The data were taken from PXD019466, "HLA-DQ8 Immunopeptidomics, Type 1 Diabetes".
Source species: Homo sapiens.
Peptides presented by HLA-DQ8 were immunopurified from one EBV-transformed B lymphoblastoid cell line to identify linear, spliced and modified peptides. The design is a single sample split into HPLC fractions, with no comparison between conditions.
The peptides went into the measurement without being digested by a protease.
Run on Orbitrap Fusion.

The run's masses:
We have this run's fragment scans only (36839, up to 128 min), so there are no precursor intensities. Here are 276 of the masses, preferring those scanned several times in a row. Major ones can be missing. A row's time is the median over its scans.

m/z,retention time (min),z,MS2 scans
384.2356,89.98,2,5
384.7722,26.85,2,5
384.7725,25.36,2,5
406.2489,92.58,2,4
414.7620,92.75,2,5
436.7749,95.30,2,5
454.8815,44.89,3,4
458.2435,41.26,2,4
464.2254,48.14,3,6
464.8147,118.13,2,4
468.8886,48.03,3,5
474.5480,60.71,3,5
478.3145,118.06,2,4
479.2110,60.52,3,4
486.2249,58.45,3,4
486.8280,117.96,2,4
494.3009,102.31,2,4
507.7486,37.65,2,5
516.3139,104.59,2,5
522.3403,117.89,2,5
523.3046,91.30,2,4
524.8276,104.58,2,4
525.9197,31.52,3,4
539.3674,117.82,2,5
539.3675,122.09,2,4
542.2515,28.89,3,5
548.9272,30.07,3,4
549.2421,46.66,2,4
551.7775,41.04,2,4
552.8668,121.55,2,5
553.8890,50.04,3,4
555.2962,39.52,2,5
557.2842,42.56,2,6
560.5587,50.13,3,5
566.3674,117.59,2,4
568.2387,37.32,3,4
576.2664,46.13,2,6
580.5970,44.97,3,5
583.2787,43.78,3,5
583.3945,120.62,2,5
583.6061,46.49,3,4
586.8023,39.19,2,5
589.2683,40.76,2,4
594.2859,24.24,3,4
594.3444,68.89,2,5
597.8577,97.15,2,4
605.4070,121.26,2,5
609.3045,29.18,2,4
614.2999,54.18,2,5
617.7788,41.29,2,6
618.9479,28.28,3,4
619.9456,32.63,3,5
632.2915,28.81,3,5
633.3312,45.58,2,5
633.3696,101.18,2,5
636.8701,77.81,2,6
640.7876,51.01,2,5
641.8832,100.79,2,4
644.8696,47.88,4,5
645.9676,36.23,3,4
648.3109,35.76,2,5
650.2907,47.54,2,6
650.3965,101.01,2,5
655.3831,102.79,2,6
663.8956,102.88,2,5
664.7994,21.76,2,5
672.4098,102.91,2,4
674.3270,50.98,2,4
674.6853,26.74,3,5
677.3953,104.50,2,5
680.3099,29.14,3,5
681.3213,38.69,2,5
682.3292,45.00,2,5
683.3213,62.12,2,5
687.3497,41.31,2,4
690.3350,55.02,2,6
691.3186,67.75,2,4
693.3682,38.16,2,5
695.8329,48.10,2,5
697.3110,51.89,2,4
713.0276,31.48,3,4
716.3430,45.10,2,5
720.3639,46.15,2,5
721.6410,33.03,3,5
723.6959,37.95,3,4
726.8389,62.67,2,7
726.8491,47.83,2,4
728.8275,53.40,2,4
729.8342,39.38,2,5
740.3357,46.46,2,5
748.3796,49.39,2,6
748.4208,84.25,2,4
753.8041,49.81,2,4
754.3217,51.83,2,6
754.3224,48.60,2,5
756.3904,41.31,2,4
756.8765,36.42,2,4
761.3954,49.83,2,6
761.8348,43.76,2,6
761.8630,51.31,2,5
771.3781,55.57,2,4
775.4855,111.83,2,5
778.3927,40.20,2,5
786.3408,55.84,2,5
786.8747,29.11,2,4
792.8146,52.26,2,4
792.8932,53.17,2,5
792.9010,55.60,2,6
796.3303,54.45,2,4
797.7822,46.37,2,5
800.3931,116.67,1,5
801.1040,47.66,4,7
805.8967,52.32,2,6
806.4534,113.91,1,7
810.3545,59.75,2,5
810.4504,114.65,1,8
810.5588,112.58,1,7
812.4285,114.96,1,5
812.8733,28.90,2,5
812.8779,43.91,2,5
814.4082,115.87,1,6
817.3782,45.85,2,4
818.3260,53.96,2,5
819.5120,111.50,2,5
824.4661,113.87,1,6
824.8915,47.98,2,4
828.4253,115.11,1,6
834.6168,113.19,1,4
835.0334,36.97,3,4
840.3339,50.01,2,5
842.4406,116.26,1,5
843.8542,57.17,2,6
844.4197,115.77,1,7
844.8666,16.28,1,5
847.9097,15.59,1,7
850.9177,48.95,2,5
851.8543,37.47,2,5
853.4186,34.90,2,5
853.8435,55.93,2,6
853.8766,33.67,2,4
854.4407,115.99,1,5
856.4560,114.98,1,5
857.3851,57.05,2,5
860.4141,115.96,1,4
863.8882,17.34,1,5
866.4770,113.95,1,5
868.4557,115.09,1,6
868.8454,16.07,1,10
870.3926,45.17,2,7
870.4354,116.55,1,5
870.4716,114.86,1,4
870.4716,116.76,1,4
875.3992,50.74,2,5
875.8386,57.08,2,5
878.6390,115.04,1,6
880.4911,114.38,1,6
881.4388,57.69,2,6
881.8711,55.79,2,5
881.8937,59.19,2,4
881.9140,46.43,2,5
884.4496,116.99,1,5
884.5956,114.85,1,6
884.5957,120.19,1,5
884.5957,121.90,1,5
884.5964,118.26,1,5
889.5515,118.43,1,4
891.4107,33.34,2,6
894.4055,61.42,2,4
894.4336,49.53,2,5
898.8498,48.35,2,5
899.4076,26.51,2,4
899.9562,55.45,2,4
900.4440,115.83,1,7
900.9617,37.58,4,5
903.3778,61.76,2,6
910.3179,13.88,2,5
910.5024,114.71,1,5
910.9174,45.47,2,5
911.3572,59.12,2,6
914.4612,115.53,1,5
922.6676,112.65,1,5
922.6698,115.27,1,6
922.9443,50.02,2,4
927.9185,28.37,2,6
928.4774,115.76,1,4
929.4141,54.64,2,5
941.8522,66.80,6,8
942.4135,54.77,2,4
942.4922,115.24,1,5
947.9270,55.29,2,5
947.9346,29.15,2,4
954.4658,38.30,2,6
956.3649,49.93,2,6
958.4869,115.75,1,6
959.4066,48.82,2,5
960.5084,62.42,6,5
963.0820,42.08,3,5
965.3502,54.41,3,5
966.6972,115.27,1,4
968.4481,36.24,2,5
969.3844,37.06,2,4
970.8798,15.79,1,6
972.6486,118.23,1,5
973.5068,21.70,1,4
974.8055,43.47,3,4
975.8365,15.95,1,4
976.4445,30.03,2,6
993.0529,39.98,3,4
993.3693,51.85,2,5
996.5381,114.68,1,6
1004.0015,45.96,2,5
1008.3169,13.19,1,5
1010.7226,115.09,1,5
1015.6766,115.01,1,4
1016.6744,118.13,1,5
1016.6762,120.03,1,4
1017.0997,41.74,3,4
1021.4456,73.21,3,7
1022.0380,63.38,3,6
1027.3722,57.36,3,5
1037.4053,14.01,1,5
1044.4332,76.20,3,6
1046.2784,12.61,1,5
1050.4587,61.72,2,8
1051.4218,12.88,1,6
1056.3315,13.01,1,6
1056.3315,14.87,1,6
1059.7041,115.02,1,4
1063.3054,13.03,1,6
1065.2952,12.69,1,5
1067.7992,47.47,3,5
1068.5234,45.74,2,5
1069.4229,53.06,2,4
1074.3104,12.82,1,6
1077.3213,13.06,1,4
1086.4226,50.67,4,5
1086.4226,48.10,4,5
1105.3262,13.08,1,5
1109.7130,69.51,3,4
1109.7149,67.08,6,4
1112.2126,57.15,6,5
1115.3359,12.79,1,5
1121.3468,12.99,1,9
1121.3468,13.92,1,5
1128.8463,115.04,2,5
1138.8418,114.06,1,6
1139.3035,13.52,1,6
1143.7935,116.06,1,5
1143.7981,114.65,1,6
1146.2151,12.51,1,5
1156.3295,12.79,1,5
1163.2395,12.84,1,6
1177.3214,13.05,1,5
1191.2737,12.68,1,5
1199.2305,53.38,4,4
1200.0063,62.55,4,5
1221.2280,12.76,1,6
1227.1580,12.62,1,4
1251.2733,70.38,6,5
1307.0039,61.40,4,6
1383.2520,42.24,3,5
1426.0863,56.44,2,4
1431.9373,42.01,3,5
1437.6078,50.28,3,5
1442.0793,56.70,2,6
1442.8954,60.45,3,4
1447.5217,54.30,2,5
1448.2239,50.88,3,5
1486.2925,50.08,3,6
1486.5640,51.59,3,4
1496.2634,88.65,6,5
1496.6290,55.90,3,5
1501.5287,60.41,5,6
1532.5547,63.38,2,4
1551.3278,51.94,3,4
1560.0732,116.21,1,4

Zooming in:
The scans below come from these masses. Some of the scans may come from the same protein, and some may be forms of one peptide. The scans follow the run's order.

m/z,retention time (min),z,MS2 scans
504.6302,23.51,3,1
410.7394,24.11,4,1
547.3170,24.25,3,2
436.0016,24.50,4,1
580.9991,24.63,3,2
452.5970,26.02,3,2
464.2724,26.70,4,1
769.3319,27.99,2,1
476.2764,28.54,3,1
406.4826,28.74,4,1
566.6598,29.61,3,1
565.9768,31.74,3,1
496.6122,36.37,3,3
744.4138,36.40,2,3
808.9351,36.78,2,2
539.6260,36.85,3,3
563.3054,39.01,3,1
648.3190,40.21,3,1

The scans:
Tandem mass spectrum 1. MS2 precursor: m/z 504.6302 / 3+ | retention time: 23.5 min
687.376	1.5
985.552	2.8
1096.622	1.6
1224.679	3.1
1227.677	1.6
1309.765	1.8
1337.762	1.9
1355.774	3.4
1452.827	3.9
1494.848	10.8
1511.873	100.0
Possible sequences:
  RKLEAARAAEQLR (fairly high, 90%)
Protein: HLA class I histocompatibility antigen, C alpha chain (HLA-C, P10321)
Assignments: 687.376 -> y6, 985.552 -> y9, 1096.622 -> b10, 1224.679 -> b11, 1227.677 -> y11, 1309.765 -> a12, 1337.762 -> b12, 1355.774 -> y12, 1511.873 -> p

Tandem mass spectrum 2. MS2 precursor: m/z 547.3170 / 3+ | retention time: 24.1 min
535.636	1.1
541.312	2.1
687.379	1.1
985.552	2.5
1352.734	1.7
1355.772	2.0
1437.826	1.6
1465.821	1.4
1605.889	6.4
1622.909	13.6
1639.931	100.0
Against scan 1, this peptide measures about 128.06 Da heavier. Shared peaks include that scan's y6, y9 and y12. Shifted by that mass: scan 1's b11 to 1352.734 (b12 here), b12 to 1465.821 (b13 here).
Possible sequences:
  QRKLEAARAAEQLR (fairly high, 90%)
Protein: HLA class I histocompatibility antigen, C alpha chain (HLA-C, P10321)
Assignments: 541.312 -> p-H2O+++, 687.379 -> y6, 985.552 -> y9, 1352.734 -> b12, 1355.772 -> y12, 1437.826 -> a13, 1465.821 -> b13, 1639.931 -> p

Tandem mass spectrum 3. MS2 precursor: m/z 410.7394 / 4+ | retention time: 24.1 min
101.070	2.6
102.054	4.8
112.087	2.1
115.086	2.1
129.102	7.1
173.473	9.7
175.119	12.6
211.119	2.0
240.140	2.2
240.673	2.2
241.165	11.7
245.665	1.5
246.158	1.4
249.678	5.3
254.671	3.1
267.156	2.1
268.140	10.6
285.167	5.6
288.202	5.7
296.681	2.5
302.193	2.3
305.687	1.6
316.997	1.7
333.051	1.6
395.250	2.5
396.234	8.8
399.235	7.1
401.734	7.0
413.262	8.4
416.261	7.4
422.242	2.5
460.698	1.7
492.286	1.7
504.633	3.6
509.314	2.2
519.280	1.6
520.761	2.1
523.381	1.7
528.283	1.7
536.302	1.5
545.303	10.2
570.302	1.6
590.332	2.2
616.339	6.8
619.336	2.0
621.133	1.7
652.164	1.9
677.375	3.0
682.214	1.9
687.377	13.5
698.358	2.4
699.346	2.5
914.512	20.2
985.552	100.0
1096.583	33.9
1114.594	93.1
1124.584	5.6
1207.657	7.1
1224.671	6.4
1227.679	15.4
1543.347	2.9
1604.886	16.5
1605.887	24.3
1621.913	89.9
Compared with scan 1, the neutral mass is about 128.06 Da heavier. Recurring here: that scan's y6, y9 and y11. Shifted by that mass: that scan's b10 to 1224.671 (b11 here).
Possible sequences:
  QRKLEAARAAEQLR (high, 99%)
Protein: HLA class I histocompatibility antigen, C alpha chain (HLA-C, P10321)
Assignments: 101.070 -> a1, 102.054 -> imm. E, 112.087 -> imm. R-NH3, 175.119 -> y1, 254.671 -> b4-H2O++, 267.156 -> b2-H2O, 268.140 -> b2-NH3, 285.167 -> b2, 288.202 -> y2, 395.250 -> b3-H2O, 396.234 -> b3-NH3, 399.235 -> b7++, 413.262 -> b3, 416.261 -> y3, 422.242 -> y7++, 504.633 -> y13+++, 509.314 -> b4-NH3, 545.303 -> y4, 616.339 -> y5, 687.377 -> y6, 914.512 -> y8, 985.552 -> y9, 1096.583 -> y10-H2O, 1114.594 -> y10, 1207.657 -> b11-NH3, 1224.671 -> b11, 1227.679 -> y11

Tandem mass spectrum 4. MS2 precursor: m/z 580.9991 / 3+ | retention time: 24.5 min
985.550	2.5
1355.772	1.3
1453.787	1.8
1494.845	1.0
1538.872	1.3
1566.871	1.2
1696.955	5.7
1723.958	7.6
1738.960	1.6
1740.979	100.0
Against scan 2, the neutral mass is about 101.05 Da heavier. Shared peaks include that scan's y9 and y12. Shifted by that mass: that scan's b12 to 1453.787 (b13 here), b13 to 1566.871 (b14 here).
Possible sequences:
  TQRKLEAARAAEQLR (fairly high, 90%)
Protein: HLA class I histocompatibility antigen, C alpha chain (HLA-C, P10321)
Assignments: 985.550 -> y9, 1355.772 -> y12, 1453.787 -> b13, 1494.845 -> y13-NH3, 1538.872 -> a14, 1566.871 -> b14, 1740.979 -> p

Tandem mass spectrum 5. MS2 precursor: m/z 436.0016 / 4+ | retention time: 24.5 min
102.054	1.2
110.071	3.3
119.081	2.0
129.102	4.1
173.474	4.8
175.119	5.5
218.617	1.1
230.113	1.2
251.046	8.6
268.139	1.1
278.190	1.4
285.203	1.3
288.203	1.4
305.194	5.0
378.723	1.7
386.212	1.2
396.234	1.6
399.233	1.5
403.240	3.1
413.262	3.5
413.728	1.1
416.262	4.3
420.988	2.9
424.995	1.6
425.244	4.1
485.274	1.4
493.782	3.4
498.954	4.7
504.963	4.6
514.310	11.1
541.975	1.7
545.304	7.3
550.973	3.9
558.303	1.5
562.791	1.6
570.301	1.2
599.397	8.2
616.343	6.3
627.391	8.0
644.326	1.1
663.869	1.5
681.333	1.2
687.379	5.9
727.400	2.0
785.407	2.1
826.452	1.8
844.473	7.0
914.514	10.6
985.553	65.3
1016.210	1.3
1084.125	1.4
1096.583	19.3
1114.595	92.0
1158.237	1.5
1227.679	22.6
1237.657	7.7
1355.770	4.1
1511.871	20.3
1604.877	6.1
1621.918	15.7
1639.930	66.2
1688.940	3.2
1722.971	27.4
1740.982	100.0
Compared with scan 2, the neutral mass is about 101.05 Da heavier. Recurring here: that scan's y6, y9 and y12.
Possible sequences:
  TQRKLEAARAAEQLR (high, 99%)
Protein: HLA class I histocompatibility antigen, C alpha chain (HLA-C, P10321)
Assignments: 102.054 -> imm. E, 175.119 -> y1, 230.113 -> b2, 285.203 -> int(RK), 288.203 -> y2, 305.194 -> b5-H2O++, 378.723 -> b6++, 386.212 -> b3, 399.233 -> y3-NH3, 413.262 -> int(QRK), 413.728 -> y7-NH3++, 416.262 -> y3, 514.310 -> b4, 545.304 -> y4, 599.397 -> a5, 616.343 -> y5, 627.391 -> b5, 687.379 -> y6, 727.400 -> b13++, 826.452 -> y7-NH3, 914.514 -> y8, 985.553 -> y9, 1096.583 -> y10-H2O, 1114.595 -> y10, 1227.679 -> y11, 1355.770 -> y12, 1511.871 -> y13, 1621.918 -> y14-H2O, 1639.930 -> y14, 1740.982 -> p

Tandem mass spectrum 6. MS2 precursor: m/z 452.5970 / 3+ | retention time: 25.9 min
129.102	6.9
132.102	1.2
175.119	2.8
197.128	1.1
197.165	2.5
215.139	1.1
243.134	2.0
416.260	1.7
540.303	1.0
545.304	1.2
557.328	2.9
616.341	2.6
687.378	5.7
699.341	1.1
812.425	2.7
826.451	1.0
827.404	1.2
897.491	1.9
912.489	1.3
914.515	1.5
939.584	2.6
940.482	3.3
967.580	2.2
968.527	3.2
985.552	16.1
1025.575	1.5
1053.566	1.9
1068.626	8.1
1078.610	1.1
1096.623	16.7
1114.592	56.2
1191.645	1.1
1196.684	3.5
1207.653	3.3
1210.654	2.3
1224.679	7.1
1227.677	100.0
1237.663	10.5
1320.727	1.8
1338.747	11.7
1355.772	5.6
Relative to scan 1, this peptide measures about 156.10 Da lighter. Shared peaks include scan 1's y6, y9 and y11.
Possible sequences:
  KLEAARAAEQLR (high, 99%)
Protein: HLA class I histocompatibility antigen, C alpha chain (HLA-C, P10321)
Assignments: 175.119 -> y1, 215.139 -> int(LE-CO), 243.134 -> int(LE), 416.260 -> y3, 545.304 -> y4, 616.341 -> y5, 687.378 -> y6, 826.451 -> y7-NH3, 897.491 -> y8-NH3, 914.515 -> y8, 968.527 -> y9-NH3, 985.552 -> y9, 1114.592 -> y10, 1210.654 -> y11-NH3, 1227.677 -> y11, 1355.772 -> p

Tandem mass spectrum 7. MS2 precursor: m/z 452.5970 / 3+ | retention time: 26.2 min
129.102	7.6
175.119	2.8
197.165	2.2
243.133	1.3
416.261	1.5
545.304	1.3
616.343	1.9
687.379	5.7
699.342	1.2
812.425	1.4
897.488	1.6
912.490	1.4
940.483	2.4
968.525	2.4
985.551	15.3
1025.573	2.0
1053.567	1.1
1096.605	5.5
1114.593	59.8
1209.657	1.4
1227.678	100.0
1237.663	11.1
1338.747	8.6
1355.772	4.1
Same precursor as scan 6 and at about the same time. The peaks in common include scan 6's y1, y3, y4, y5, y6, y9, y10 and y11.
Possible sequences:
  KLEAARAAEQLR (high, 99%)
Protein: HLA class I histocompatibility antigen, C alpha chain (HLA-C, P10321)
Assignments: 175.119 -> y1, 243.133 -> int(LE), 416.261 -> y3, 545.304 -> y4, 616.343 -> y5, 687.379 -> y6, 897.488 -> y8-NH3, 968.525 -> y9-NH3, 985.551 -> y9, 1114.593 -> y10, 1227.678 -> y11, 1355.772 -> p

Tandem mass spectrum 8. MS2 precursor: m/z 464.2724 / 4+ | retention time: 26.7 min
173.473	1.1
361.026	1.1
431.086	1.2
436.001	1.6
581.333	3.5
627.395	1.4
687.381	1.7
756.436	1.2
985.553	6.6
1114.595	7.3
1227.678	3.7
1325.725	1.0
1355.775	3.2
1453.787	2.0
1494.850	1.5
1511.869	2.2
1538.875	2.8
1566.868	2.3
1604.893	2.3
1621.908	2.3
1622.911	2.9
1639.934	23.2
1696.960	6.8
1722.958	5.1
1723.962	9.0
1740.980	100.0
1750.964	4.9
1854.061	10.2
Relative to scan 5, this peptide measures about 113.08 Da heavier. Recurring here: that scan's y6, y9, y10, y11, y12, y13 and y14. Shifted by that mass: that scan's b4 to 627.395 (b5 here).
Possible sequences:
  ITQRKLEAARAAEQLR (high, 99%)
Protein: HLA class I histocompatibility antigen, C alpha chain (HLA-C, P10321)
Assignments: 436.001 -> y15++++, 627.395 -> b5, 687.381 -> y6, 756.436 -> y13++, 985.553 -> y9, 1114.595 -> y10, 1227.678 -> y11, 1355.775 -> y12, 1494.850 -> y13-NH3, 1511.869 -> y13, 1538.875 -> a14, 1566.868 -> b14, 1622.911 -> y14-NH3, 1639.934 -> y14, 1722.958 -> y15-H2O, 1723.962 -> y15-NH3, 1740.980 -> y15, 1854.061 -> p

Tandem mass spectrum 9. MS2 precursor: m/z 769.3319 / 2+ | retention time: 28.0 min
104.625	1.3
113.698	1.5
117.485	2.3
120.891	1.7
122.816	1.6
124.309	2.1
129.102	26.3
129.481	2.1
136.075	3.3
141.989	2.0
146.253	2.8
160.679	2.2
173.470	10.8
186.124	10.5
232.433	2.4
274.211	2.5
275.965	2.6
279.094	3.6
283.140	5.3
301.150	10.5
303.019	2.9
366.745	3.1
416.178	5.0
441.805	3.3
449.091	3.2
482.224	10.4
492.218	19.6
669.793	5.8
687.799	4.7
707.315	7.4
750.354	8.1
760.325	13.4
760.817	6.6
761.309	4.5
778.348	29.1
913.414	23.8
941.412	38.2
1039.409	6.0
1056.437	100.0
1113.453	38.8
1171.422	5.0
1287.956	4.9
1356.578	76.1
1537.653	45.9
Possible sequences:
  RGYDQSAYDGKDY (high, 99%)
Protein: HLA class I histocompatibility antigen, C alpha chain (HLA-C, P10321)
Assignments: 136.075 -> imm. Y, 186.124 -> int(GK), 279.094 -> y2-H2O, 301.150 -> int(DGK), 416.178 -> y7++, 482.224 -> y4, 492.218 -> b4, 669.793 -> b12-H2O++, 707.315 -> b6, 750.354 -> a7, 760.325 -> y6, 760.817 -> p-NH3++, 761.309 -> b7-NH3, 778.348 -> b7, 913.414 -> a8, 941.412 -> b8, 1039.409 -> b9-NH3, 1056.437 -> b9, 1113.453 -> b10, 1356.578 -> b12, 1537.653 -> p

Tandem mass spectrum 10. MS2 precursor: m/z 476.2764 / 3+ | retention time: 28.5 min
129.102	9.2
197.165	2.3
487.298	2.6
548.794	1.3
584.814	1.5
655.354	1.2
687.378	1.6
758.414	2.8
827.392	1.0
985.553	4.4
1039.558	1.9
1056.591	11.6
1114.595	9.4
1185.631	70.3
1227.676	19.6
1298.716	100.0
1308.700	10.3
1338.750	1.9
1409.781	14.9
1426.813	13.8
Relative to scan 6, this peptide measures about 71.04 Da heavier. Moved by the same mass: scan 6's y3 to 487.298 (y4 here), y5 to 687.378 (y6 here), y6 to 758.414 (y7 here), y8 to 985.553 (y9 here), y9 to 1056.591 (y10 here).
Possible sequences:
  KLEAARAAEQLRA (high, 99%)
Protein: HLA class I histocompatibility antigen, C alpha chain (HLA-C, P10321)
Assignments: 487.298 -> y4, 687.378 -> y6, 758.414 -> y7, 985.553 -> y9, 1039.558 -> y10-NH3, 1056.591 -> y10, 1185.631 -> y11, 1298.716 -> y12, 1426.813 -> p

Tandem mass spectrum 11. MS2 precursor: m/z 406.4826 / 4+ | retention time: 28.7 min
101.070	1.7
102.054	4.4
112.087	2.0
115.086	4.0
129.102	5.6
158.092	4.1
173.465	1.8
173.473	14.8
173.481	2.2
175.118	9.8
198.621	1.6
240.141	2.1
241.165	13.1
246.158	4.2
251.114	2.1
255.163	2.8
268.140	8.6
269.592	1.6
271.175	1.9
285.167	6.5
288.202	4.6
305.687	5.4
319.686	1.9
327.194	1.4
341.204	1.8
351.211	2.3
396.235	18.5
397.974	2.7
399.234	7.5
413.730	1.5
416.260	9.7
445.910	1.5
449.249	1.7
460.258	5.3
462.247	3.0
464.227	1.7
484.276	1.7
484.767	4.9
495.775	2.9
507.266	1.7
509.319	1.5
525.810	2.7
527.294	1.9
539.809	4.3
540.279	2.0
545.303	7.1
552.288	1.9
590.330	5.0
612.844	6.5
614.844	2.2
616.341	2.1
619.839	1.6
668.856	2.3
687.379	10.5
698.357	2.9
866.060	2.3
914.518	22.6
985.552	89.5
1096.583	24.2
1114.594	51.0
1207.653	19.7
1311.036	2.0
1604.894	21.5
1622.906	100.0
Relative to scan 3, this peptide measures about 17.03 Da lighter. Shared peaks include that scan's y2, y3, y4, y5, y6, y8, y9 and y10. Moved by the same mass: that scan's b2 to 268.140, b3 to 396.235, b11 to 1207.653.
Possible sequences:
  [-17.0265]-QRKLEAARAAEQLR (high, 99%)
Protein: HLA class I histocompatibility antigen, C alpha chain (HLA-C, P10321)
Assignments: 101.070 -> imm. Q, 102.054 -> imm. E, 112.087 -> imm. R-NH3, 158.092 -> y1-NH3, 175.118 -> y1, 198.621 -> b3++, 246.158 -> b4-H2O++, 251.114 -> b2-NH3, 255.163 -> b4++, 268.140 -> b2, 271.175 -> y2-NH3, 288.202 -> y2, 319.686 -> b5++, 396.235 -> b3, 399.234 -> y3-NH3, 413.730 -> y7-NH3++, 416.260 -> y3, 445.910 -> b12+++, 449.249 -> y8-NH3++, 460.258 -> b8-NH3++, 484.276 -> y9-H2O++, 484.767 -> y9-NH3++, 495.775 -> b9-NH3++, 509.319 -> b4, 527.294 -> y4-H2O, 539.809 -> b10++, 545.303 -> y4, 616.341 -> y5, 687.379 -> y6, 914.518 -> y8, 985.552 -> y9, 1096.583 -> y10-H2O, 1114.594 -> y10, 1207.653 -> b11, 1622.906 -> p

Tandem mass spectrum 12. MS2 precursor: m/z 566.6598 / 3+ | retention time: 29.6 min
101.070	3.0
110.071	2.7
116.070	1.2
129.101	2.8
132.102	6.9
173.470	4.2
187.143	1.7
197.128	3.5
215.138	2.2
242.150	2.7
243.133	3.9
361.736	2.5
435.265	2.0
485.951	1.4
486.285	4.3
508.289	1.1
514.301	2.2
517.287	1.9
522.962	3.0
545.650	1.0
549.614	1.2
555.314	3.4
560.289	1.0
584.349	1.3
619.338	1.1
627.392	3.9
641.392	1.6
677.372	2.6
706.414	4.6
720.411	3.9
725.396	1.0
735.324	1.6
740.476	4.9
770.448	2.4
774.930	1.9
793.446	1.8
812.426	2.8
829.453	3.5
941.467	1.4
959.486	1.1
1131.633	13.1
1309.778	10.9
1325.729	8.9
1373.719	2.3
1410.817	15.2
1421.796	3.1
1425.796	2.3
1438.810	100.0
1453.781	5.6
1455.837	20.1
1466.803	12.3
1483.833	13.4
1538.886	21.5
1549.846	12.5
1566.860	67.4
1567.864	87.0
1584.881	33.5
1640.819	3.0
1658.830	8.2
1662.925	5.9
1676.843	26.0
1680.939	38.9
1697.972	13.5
Compared with scan 8, this peptide measures about 156.10 Da lighter. Shared peaks include scan 8's b5 and b14. Shifted by that mass: that scan's y9 to 829.453 (y8 here), y14 to 1483.833 (y13 here), y15 to 1584.881 (y14 here).
Possible sequences:
  ITQRKLEAARAAEQL (high, 99%)
Protein: HLA class I histocompatibility antigen, C alpha chain (HLA-C, P10321)
Assignments: 101.070 -> imm. Q, 132.102 -> y1, 187.143 -> a2, 197.128 -> b2-H2O, 215.138 -> b2, 242.150 -> y2-H2O, 243.133 -> y2-NH3, 361.736 -> b6-H2O++, 435.265 -> b7++, 584.349 -> b10++, 627.392 -> b5, 740.476 -> b6, 774.930 -> b14-H2O++, 812.426 -> y8-NH3, 829.453 -> y8, 941.467 -> y9-NH3, 1309.778 -> b12, 1410.817 -> a13, 1421.796 -> b13-NH3, 1438.810 -> b13, 1466.803 -> y13-NH3, 1483.833 -> y13, 1549.846 -> b14-NH3, 1566.860 -> b14, 1567.864 -> y14-NH3, 1584.881 -> y14, 1697.972 -> p

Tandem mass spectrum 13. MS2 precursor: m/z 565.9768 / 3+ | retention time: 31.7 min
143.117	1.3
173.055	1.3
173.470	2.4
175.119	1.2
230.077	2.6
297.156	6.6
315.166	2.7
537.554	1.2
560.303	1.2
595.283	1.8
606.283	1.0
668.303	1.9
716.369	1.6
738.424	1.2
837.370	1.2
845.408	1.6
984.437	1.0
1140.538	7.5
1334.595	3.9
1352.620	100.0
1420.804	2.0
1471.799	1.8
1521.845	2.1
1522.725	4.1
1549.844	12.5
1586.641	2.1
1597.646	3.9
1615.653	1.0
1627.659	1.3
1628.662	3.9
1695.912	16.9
Possible sequences:
  [-17.0265]-QITQRKLEAARAAEQ (fairly high, 90%)
Protein: HLA class I histocompatibility antigen, C alpha chain (HLA-C, P10321)
Assignments: 297.156 -> b5-NH3++, 560.303 -> p-NH3+++, 716.369 -> y7, 738.424 -> b6, 845.408 -> y8, 1420.804 -> b13, 1471.799 -> y13, 1521.845 -> a14, 1549.844 -> b14, 1695.912 -> p
Apparently also in the isolation window: GDGIPDRFSGSSSGAER (3+, m/z 565.60): 173.055 -> b2, 175.119 -> y1, 230.077 -> b3, 606.283 -> y6, 837.370 -> y9, 984.437 -> y10, 1140.538 -> y11, 1352.620 -> y13, 1522.725 -> y15

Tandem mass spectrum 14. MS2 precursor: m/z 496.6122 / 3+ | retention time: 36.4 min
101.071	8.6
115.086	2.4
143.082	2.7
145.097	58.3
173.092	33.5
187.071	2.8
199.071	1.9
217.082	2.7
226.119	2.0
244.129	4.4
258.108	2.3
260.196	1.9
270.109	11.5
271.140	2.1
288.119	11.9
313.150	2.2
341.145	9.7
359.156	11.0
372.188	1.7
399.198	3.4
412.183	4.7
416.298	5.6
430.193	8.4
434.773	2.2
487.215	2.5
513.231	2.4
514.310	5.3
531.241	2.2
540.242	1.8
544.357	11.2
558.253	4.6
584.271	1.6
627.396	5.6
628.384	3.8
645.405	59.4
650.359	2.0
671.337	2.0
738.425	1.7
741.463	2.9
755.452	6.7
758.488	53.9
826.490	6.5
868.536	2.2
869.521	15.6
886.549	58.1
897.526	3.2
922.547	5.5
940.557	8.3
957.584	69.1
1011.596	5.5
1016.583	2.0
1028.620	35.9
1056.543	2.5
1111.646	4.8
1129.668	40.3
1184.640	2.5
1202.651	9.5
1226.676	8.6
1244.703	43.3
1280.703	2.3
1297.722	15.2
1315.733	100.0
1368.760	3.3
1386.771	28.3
Possible sequences:
  TAADTAAQITQRKL (high, 99%)
Protein: HLA class I histocompatibility antigen, C alpha chain (HLA-C, P10321)
Assignments: 101.071 -> imm. Q, 115.086 -> int(AA-CO), 143.082 -> int(AA), 145.097 -> a2, 173.092 -> b2, 187.071 -> int(AD), 199.071 -> int(DT-H2O), 217.082 -> int(DT), 226.119 -> b3-H2O, 244.129 -> b3, 258.108 -> int(AAD), 260.196 -> y2, 270.109 -> int(ADT-H2O), 271.140 -> int(AAQ), 288.119 -> int(ADT), 341.145 -> b4-H2O, 359.156 -> b4, 372.188 -> int(TAAQ), 416.298 -> y3, 434.773 -> y7-H2O++, 513.231 -> b6-H2O, 514.310 -> int(TQRK), 531.241 -> b6, 544.357 -> y4, 584.271 -> b7-H2O, 627.396 -> y5-H2O, 628.384 -> y5-NH3, 645.405 -> y5, 741.463 -> y6-NH3, 758.488 -> y6, 868.536 -> y7-H2O, 869.521 -> y7-NH3, 886.549 -> y7, 940.557 -> y8-NH3, 957.584 -> y8, 1011.596 -> y9-NH3, 1028.620 -> y9, 1129.668 -> y10, 1226.676 -> y11-H2O, 1244.703 -> y11, 1297.722 -> y12-H2O, 1315.733 -> y12, 1368.760 -> y13-H2O, 1386.771 -> y13

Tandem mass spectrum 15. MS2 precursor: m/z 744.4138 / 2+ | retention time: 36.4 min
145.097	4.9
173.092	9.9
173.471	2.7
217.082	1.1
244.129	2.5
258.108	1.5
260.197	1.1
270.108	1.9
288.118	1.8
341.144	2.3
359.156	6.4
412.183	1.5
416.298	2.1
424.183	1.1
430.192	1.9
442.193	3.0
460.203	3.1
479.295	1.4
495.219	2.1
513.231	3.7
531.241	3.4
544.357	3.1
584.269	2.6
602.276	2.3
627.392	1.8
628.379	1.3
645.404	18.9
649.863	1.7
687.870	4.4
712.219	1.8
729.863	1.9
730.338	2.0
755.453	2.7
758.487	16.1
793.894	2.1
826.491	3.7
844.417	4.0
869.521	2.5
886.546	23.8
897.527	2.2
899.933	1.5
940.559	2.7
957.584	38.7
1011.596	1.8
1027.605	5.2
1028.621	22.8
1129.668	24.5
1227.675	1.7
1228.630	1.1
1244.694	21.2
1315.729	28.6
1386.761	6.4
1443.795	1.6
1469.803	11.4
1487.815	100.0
The same neutral mass as scan 14, in a different charge state and at about the same time. Shared peaks include that scan's y6, y7, y8, y9, y10, y11, y12 and y13.
Possible sequences:
  TAADTAAQITQRKL (high, 99%)
Protein: HLA class I histocompatibility antigen, C alpha chain (HLA-C, P10321)
Assignments: 145.097 -> a2, 173.092 -> b2, 217.082 -> int(DT), 244.129 -> b3, 258.108 -> int(AAD), 260.197 -> y2, 270.108 -> int(ADT-H2O), 288.118 -> int(ADT), 341.144 -> b4-H2O, 359.156 -> b4, 416.298 -> y3, 442.193 -> b5-H2O, 460.203 -> b5, 479.295 -> y8++, 513.231 -> b6-H2O, 531.241 -> b6, 544.357 -> y4, 584.269 -> b7-H2O, 602.276 -> b7, 627.392 -> y5-H2O, 628.379 -> y5-NH3, 645.404 -> y5, 649.863 -> y12-NH3++, 730.338 -> b8, 758.487 -> y6, 869.521 -> y7-NH3, 886.546 -> y7, 940.559 -> y8-NH3, 957.584 -> y8, 1011.596 -> y9-NH3, 1028.621 -> y9, 1129.668 -> y10, 1227.675 -> y11-NH3, 1228.630 -> b12, 1244.694 -> y11, 1315.729 -> y12, 1386.761 -> y13, 1487.815 -> p

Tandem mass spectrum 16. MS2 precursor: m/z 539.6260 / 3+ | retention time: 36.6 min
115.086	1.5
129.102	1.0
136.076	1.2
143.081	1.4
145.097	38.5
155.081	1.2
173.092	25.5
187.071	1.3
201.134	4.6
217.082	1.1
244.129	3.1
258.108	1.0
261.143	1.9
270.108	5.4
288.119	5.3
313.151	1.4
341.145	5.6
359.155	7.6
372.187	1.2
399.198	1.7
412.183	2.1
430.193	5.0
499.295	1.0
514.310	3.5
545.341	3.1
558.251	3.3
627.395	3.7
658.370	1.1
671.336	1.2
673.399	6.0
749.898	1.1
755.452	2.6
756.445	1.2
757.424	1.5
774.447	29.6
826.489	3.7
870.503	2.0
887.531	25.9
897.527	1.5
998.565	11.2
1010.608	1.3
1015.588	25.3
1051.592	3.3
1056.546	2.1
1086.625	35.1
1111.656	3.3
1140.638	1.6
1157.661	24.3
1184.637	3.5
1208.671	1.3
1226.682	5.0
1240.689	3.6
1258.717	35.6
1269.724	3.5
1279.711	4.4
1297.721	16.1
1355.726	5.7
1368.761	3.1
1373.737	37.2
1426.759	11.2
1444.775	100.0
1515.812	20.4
Relative to scan 14, the neutral mass is about 129.04 Da heavier. Recurring here: that scan's b2, b3 and b4. Moved by the same mass: that scan's y3 to 545.341 (y4 here), y4 to 673.399 (y5 here), y5 to 774.447 (y6 here), y6 to 887.531 (y7 here), y7 to 1015.588 (y8 here).
Possible sequences:
  TAADTAAQITQRKLE (high, 99%)
Protein: HLA class I histocompatibility antigen, C alpha chain (HLA-C, P10321)
Assignments: 115.086 -> int(AA-CO), 143.081 -> int(AA), 145.097 -> a2, 155.081 -> b2-H2O, 173.092 -> b2, 187.071 -> int(AD), 217.082 -> int(DT), 244.129 -> b3, 258.108 -> int(AAD), 261.143 -> y2, 270.108 -> int(ADT-H2O), 288.119 -> int(ADT), 341.145 -> b4-H2O, 359.155 -> b4, 372.187 -> int(TAAQ), 499.295 -> y8-H2O++, 514.310 -> int(TQRK), 545.341 -> y4, 673.399 -> y5, 749.898 -> y14-NH3++, 757.424 -> y6-NH3, 774.447 -> y6, 870.503 -> y7-NH3, 887.531 -> y7, 998.565 -> y8-NH3, 1015.588 -> y8, 1086.625 -> y9, 1140.638 -> y10-NH3, 1157.661 -> y10, 1240.689 -> y11-H2O, 1258.717 -> y11, 1355.726 -> y12-H2O, 1373.737 -> y12, 1426.759 -> y13-H2O, 1444.775 -> y13, 1515.812 -> y14

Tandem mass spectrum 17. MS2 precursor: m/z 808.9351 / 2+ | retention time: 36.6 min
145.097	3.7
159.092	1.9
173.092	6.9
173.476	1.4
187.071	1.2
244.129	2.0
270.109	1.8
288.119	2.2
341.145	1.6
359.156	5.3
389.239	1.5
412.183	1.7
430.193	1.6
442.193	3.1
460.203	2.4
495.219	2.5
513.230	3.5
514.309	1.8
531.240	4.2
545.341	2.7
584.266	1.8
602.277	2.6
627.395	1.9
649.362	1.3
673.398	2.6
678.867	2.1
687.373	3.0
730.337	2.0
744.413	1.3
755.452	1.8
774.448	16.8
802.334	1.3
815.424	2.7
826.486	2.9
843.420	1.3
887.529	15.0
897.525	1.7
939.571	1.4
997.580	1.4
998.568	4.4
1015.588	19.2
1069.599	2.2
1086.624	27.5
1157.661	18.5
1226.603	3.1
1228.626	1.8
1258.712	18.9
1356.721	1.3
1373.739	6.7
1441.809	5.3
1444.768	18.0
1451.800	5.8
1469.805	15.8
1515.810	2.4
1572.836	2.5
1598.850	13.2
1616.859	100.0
Same neutral mass as scan 16, at another charge and at about the same time. The peaks in common include scan 16's y7, y8, y9, y10, y11, y12, y13 and y14.
Possible sequences:
  TAADTAAQITQRKLE (high, 99%)
Protein: HLA class I histocompatibility antigen, C alpha chain (HLA-C, P10321)
Assignments: 145.097 -> a2, 173.092 -> b2, 187.071 -> int(AD), 244.129 -> b3, 270.109 -> int(ADT-H2O), 288.119 -> int(ADT), 341.145 -> b4-H2O, 359.156 -> b4, 389.239 -> y3, 442.193 -> b5-H2O, 460.203 -> b5, 513.230 -> b6-H2O, 514.309 -> int(TQRK), 531.240 -> b6, 545.341 -> y4, 584.266 -> b7-H2O, 602.277 -> b7, 673.398 -> y5, 678.867 -> b13++, 687.373 -> y12++, 730.337 -> b8, 774.448 -> y6, 815.424 -> a9, 843.420 -> b9, 887.529 -> y7, 997.580 -> y8-H2O, 998.568 -> y8-NH3, 1015.588 -> y8, 1069.599 -> y9-NH3, 1086.624 -> y9, 1157.661 -> y10, 1228.626 -> b12, 1258.712 -> y11, 1356.721 -> b13, 1373.739 -> y12, 1441.809 -> a14, 1444.768 -> y13, 1451.800 -> b14-H2O, 1469.805 -> b14, 1515.810 -> y14, 1616.859 -> p

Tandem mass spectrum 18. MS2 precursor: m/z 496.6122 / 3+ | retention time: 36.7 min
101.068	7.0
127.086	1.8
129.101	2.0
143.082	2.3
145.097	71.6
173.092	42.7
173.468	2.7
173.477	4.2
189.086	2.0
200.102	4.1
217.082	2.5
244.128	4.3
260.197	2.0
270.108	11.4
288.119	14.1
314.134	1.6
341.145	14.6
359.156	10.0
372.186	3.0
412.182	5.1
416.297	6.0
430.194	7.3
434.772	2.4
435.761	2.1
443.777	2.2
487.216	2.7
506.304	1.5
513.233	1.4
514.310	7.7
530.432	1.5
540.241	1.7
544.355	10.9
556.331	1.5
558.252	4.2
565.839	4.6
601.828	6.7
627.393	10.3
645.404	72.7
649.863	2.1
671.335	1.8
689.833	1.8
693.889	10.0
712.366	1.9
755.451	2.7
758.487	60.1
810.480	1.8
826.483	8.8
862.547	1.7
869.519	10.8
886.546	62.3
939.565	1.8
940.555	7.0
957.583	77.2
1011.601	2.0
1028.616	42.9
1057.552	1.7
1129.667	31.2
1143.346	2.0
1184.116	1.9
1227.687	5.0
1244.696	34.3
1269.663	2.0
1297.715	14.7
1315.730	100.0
Same precursor as scan 14 and at about the same time. Shared peaks include scan 14's y5, y6, y7, y8, y9, y10, y11 and y12.
Possible sequences:
  TAADTAAQITQRKL (high, 99%)
Protein: HLA class I histocompatibility antigen, C alpha chain (HLA-C, P10321)
Assignments: 143.082 -> int(AA), 145.097 -> a2, 173.092 -> b2, 189.086 -> int(DT-CO), 200.102 -> int(AQ), 217.082 -> int(DT), 244.128 -> b3, 260.197 -> y2, 270.108 -> int(ADT-H2O), 288.119 -> int(ADT), 341.145 -> b4-H2O, 359.156 -> b4, 372.186 -> int(TAAQ), 416.297 -> y3, 434.772 -> y7-H2O++, 443.777 -> y7++, 506.304 -> y9-NH3++, 513.233 -> b6-H2O, 514.310 -> int(TQRK), 544.355 -> y4, 556.331 -> y10-H2O++, 627.393 -> y5-H2O, 645.404 -> y5, 649.863 -> y12-NH3++, 693.889 -> y13++, 758.487 -> y6, 869.519 -> y7-NH3, 886.546 -> y7, 939.565 -> y8-H2O, 940.555 -> y8-NH3, 957.583 -> y8, 1011.601 -> y9-NH3, 1028.616 -> y9, 1129.667 -> y10, 1244.696 -> y11, 1297.715 -> y12-H2O, 1315.730 -> y12

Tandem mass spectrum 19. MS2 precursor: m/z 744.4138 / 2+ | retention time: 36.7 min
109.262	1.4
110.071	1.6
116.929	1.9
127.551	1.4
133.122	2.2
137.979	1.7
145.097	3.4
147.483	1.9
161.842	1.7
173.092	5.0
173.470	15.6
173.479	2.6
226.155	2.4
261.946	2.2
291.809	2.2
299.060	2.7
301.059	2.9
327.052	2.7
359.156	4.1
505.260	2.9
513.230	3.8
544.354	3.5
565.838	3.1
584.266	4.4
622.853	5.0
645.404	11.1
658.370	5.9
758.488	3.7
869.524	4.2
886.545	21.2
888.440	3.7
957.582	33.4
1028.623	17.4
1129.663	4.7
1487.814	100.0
The same precursor as scan 15 and at about the same time. The peaks in common include scan 15's b4, y4, y5, y6, y7, y8, y9 and y10.
Possible sequences:
  TAADTAAQITQRKL (high, 99%)
Protein: HLA class I histocompatibility antigen, C alpha chain (HLA-C, P10321)
Assignments: 145.097 -> a2, 173.092 -> b2, 359.156 -> b4, 513.230 -> b6-H2O, 544.354 -> y4, 584.266 -> b7-H2O, 622.853 -> y11++, 645.404 -> y5, 658.370 -> y12++, 758.488 -> y6, 869.524 -> y7-NH3, 886.545 -> y7, 957.582 -> y8, 1028.623 -> y9, 1129.663 -> y10, 1487.814 -> p

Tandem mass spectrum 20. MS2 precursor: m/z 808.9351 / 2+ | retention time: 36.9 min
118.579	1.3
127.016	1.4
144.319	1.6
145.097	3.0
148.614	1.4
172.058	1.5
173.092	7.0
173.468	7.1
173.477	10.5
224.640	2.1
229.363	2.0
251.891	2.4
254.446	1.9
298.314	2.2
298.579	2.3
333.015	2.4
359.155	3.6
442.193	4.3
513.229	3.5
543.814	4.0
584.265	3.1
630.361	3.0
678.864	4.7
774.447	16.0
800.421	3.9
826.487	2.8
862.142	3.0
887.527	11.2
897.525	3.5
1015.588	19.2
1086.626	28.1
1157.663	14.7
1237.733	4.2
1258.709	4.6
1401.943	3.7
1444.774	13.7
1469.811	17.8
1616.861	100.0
Same precursor as scan 17 and at about the same time. Recurring here: scan 17's b14, y6, y7, y8, y9, y10, y11 and y13.
Possible sequences:
  TAADTAAQITQRKLE (high, 99%)
Protein: HLA class I histocompatibility antigen, C alpha chain (HLA-C, P10321)
Assignments: 145.097 -> a2, 173.092 -> b2, 359.155 -> b4, 442.193 -> b5-H2O, 513.229 -> b6-H2O, 543.814 -> y9++, 584.265 -> b7-H2O, 678.864 -> b13++, 774.447 -> y6, 800.421 -> p-NH3++, 887.527 -> y7, 1015.588 -> y8, 1086.626 -> y9, 1157.663 -> y10, 1258.709 -> y11, 1444.774 -> y13, 1469.811 -> b14, 1616.861 -> p

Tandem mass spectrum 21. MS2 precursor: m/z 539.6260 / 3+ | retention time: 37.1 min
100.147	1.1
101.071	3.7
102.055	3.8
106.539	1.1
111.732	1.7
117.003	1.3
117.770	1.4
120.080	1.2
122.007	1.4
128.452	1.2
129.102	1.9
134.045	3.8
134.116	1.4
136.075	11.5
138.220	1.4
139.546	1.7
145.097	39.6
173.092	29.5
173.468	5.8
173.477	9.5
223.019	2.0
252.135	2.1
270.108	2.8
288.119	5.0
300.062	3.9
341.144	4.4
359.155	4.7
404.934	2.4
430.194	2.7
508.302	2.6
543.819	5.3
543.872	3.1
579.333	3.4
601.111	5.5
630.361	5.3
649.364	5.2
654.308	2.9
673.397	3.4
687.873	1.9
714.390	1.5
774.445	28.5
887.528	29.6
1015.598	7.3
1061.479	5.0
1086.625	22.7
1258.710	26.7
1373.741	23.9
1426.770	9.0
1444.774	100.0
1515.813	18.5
The same precursor as scan 16. Shared peaks include scan 16's y6, y7, y8, y9, y11, y12, y13 and y14.
Possible sequences:
  TAADTAAQITQRKLE (high, 99%)
Protein: HLA class I histocompatibility antigen, C alpha chain (HLA-C, P10321)
Assignments: 101.071 -> imm. Q, 102.055 -> imm. E, 145.097 -> a2, 173.092 -> b2, 270.108 -> int(ADT-H2O), 288.119 -> int(ADT), 341.144 -> b4-H2O, 359.155 -> b4, 508.302 -> y8++, 543.819 -> y9++, 579.333 -> y10++, 673.397 -> y5, 774.445 -> y6, 887.528 -> y7, 1015.598 -> y8, 1086.625 -> y9, 1258.710 -> y11, 1373.741 -> y12, 1426.770 -> y13-H2O, 1444.774 -> y13, 1515.813 -> y14

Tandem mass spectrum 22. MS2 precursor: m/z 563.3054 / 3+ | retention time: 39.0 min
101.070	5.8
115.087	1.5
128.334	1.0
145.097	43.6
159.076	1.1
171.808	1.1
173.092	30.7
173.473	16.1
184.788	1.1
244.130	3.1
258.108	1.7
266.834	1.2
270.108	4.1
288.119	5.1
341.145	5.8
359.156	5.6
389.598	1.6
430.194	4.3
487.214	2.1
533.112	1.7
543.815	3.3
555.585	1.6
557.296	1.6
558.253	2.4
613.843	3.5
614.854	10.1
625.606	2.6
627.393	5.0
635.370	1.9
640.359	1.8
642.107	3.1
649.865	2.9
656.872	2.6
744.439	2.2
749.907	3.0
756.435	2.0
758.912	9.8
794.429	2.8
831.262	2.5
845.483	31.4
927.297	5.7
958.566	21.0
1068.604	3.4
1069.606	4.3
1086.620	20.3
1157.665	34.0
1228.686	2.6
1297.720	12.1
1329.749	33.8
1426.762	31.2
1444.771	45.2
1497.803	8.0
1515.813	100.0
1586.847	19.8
Against scan 16, the neutral mass is about 71.04 Da heavier. Recurring here: scan 16's b2, b3 and b4. Shifted by that mass: that scan's y5 to 744.439 (y6 here), y6 to 845.483 (y7 here), y7 to 958.566 (y8 here), y8 to 1086.620 (y9 here), y9 to 1157.665 (y10 here).
Possible sequences:
  TAADTAAQITQRKLEA (high, 99%)
Protein: HLA class I histocompatibility antigen, C alpha chain (HLA-C, P10321)
Assignments: 101.070 -> imm. Q, 145.097 -> a2, 173.092 -> b2, 244.130 -> b3, 258.108 -> int(AAD), 270.108 -> int(ADT-H2O), 288.119 -> int(ADT), 341.145 -> b4-H2O, 359.156 -> b4, 543.815 -> y9++, 557.296 -> p-H2O+++, 614.854 -> y11++, 656.872 -> y12-NH3++, 744.439 -> y6, 845.483 -> y7, 958.566 -> y8, 1068.604 -> y9-H2O, 1069.606 -> y9-NH3, 1086.620 -> y9, 1157.665 -> y10, 1329.749 -> y12, 1426.762 -> y13-H2O, 1444.771 -> y13, 1497.803 -> y14-H2O, 1515.813 -> y14, 1586.847 -> y15

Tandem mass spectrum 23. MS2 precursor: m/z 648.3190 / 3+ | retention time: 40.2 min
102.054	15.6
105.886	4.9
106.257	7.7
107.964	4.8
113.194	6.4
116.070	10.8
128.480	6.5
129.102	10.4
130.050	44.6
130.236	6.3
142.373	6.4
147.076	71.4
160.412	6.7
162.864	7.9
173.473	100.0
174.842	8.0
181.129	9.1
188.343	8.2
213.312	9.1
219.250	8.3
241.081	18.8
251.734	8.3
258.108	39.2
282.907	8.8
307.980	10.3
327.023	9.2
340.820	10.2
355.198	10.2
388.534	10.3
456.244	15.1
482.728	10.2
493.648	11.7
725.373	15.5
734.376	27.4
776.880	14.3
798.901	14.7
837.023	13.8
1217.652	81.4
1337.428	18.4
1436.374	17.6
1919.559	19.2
Possible sequences:
  TPEKVPTHIVDYSEAEQ (fairly high, 90%)
Protein: Mitochondrial Rho GTPase 2 (RHOT2, Q8IXI1)
Assignments: 102.054 -> imm. E, 130.050 -> y1-NH3, 147.076 -> y1, 258.108 -> y2-H2O, 355.198 -> int(PEK), 456.244 -> b4, 725.373 -> b13-H2O++, 734.376 -> b13++, 798.901 -> b14++, 1217.652 -> b11

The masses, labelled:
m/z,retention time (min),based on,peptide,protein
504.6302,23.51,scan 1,RKLEAARAAEQLR,HLA-C
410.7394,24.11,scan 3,QRKLEAARAAEQLR,HLA-C
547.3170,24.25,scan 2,QRKLEAARAAEQLR,HLA-C
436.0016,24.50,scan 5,TQRKLEAARAAEQLR,HLA-C
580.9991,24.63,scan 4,TQRKLEAARAAEQLR,HLA-C
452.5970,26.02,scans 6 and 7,KLEAARAAEQLR,HLA-C
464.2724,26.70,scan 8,ITQRKLEAARAAEQLR,HLA-C
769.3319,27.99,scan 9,RGYDQSAYDGKDY,HLA-C
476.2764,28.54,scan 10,KLEAARAAEQLRA,HLA-C
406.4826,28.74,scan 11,[-17.0265]-QRKLEAARAAEQLR,HLA-C
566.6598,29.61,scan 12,ITQRKLEAARAAEQL,HLA-C
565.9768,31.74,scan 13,[-17.0265]-QITQRKLEAARAAEQ,HLA-C
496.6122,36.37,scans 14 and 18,TAADTAAQITQRKL,HLA-C
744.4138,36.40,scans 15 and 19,TAADTAAQITQRKL,HLA-C
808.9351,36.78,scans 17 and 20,TAADTAAQITQRKLE,HLA-C
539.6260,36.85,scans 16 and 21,TAADTAAQITQRKLE,HLA-C
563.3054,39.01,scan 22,TAADTAAQITQRKLEA,HLA-C
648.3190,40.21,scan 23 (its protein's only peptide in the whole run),TPEKVPTHIVDYSEAEQ,RHOT2 (rests on one peptide)

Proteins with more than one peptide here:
- Scans 1, 2, 3, 4, 5, 6, 7, 8, 9, 10, 11, 12, 13, 14, 15, 16, 17, 18, 19, 20, 21 and 22: 12 peptides of HLA class I histocompatibility antigen, C alpha chain (HLA-C, P10321). These scans cover residues 135-147 and 158-182 of its 366 residues.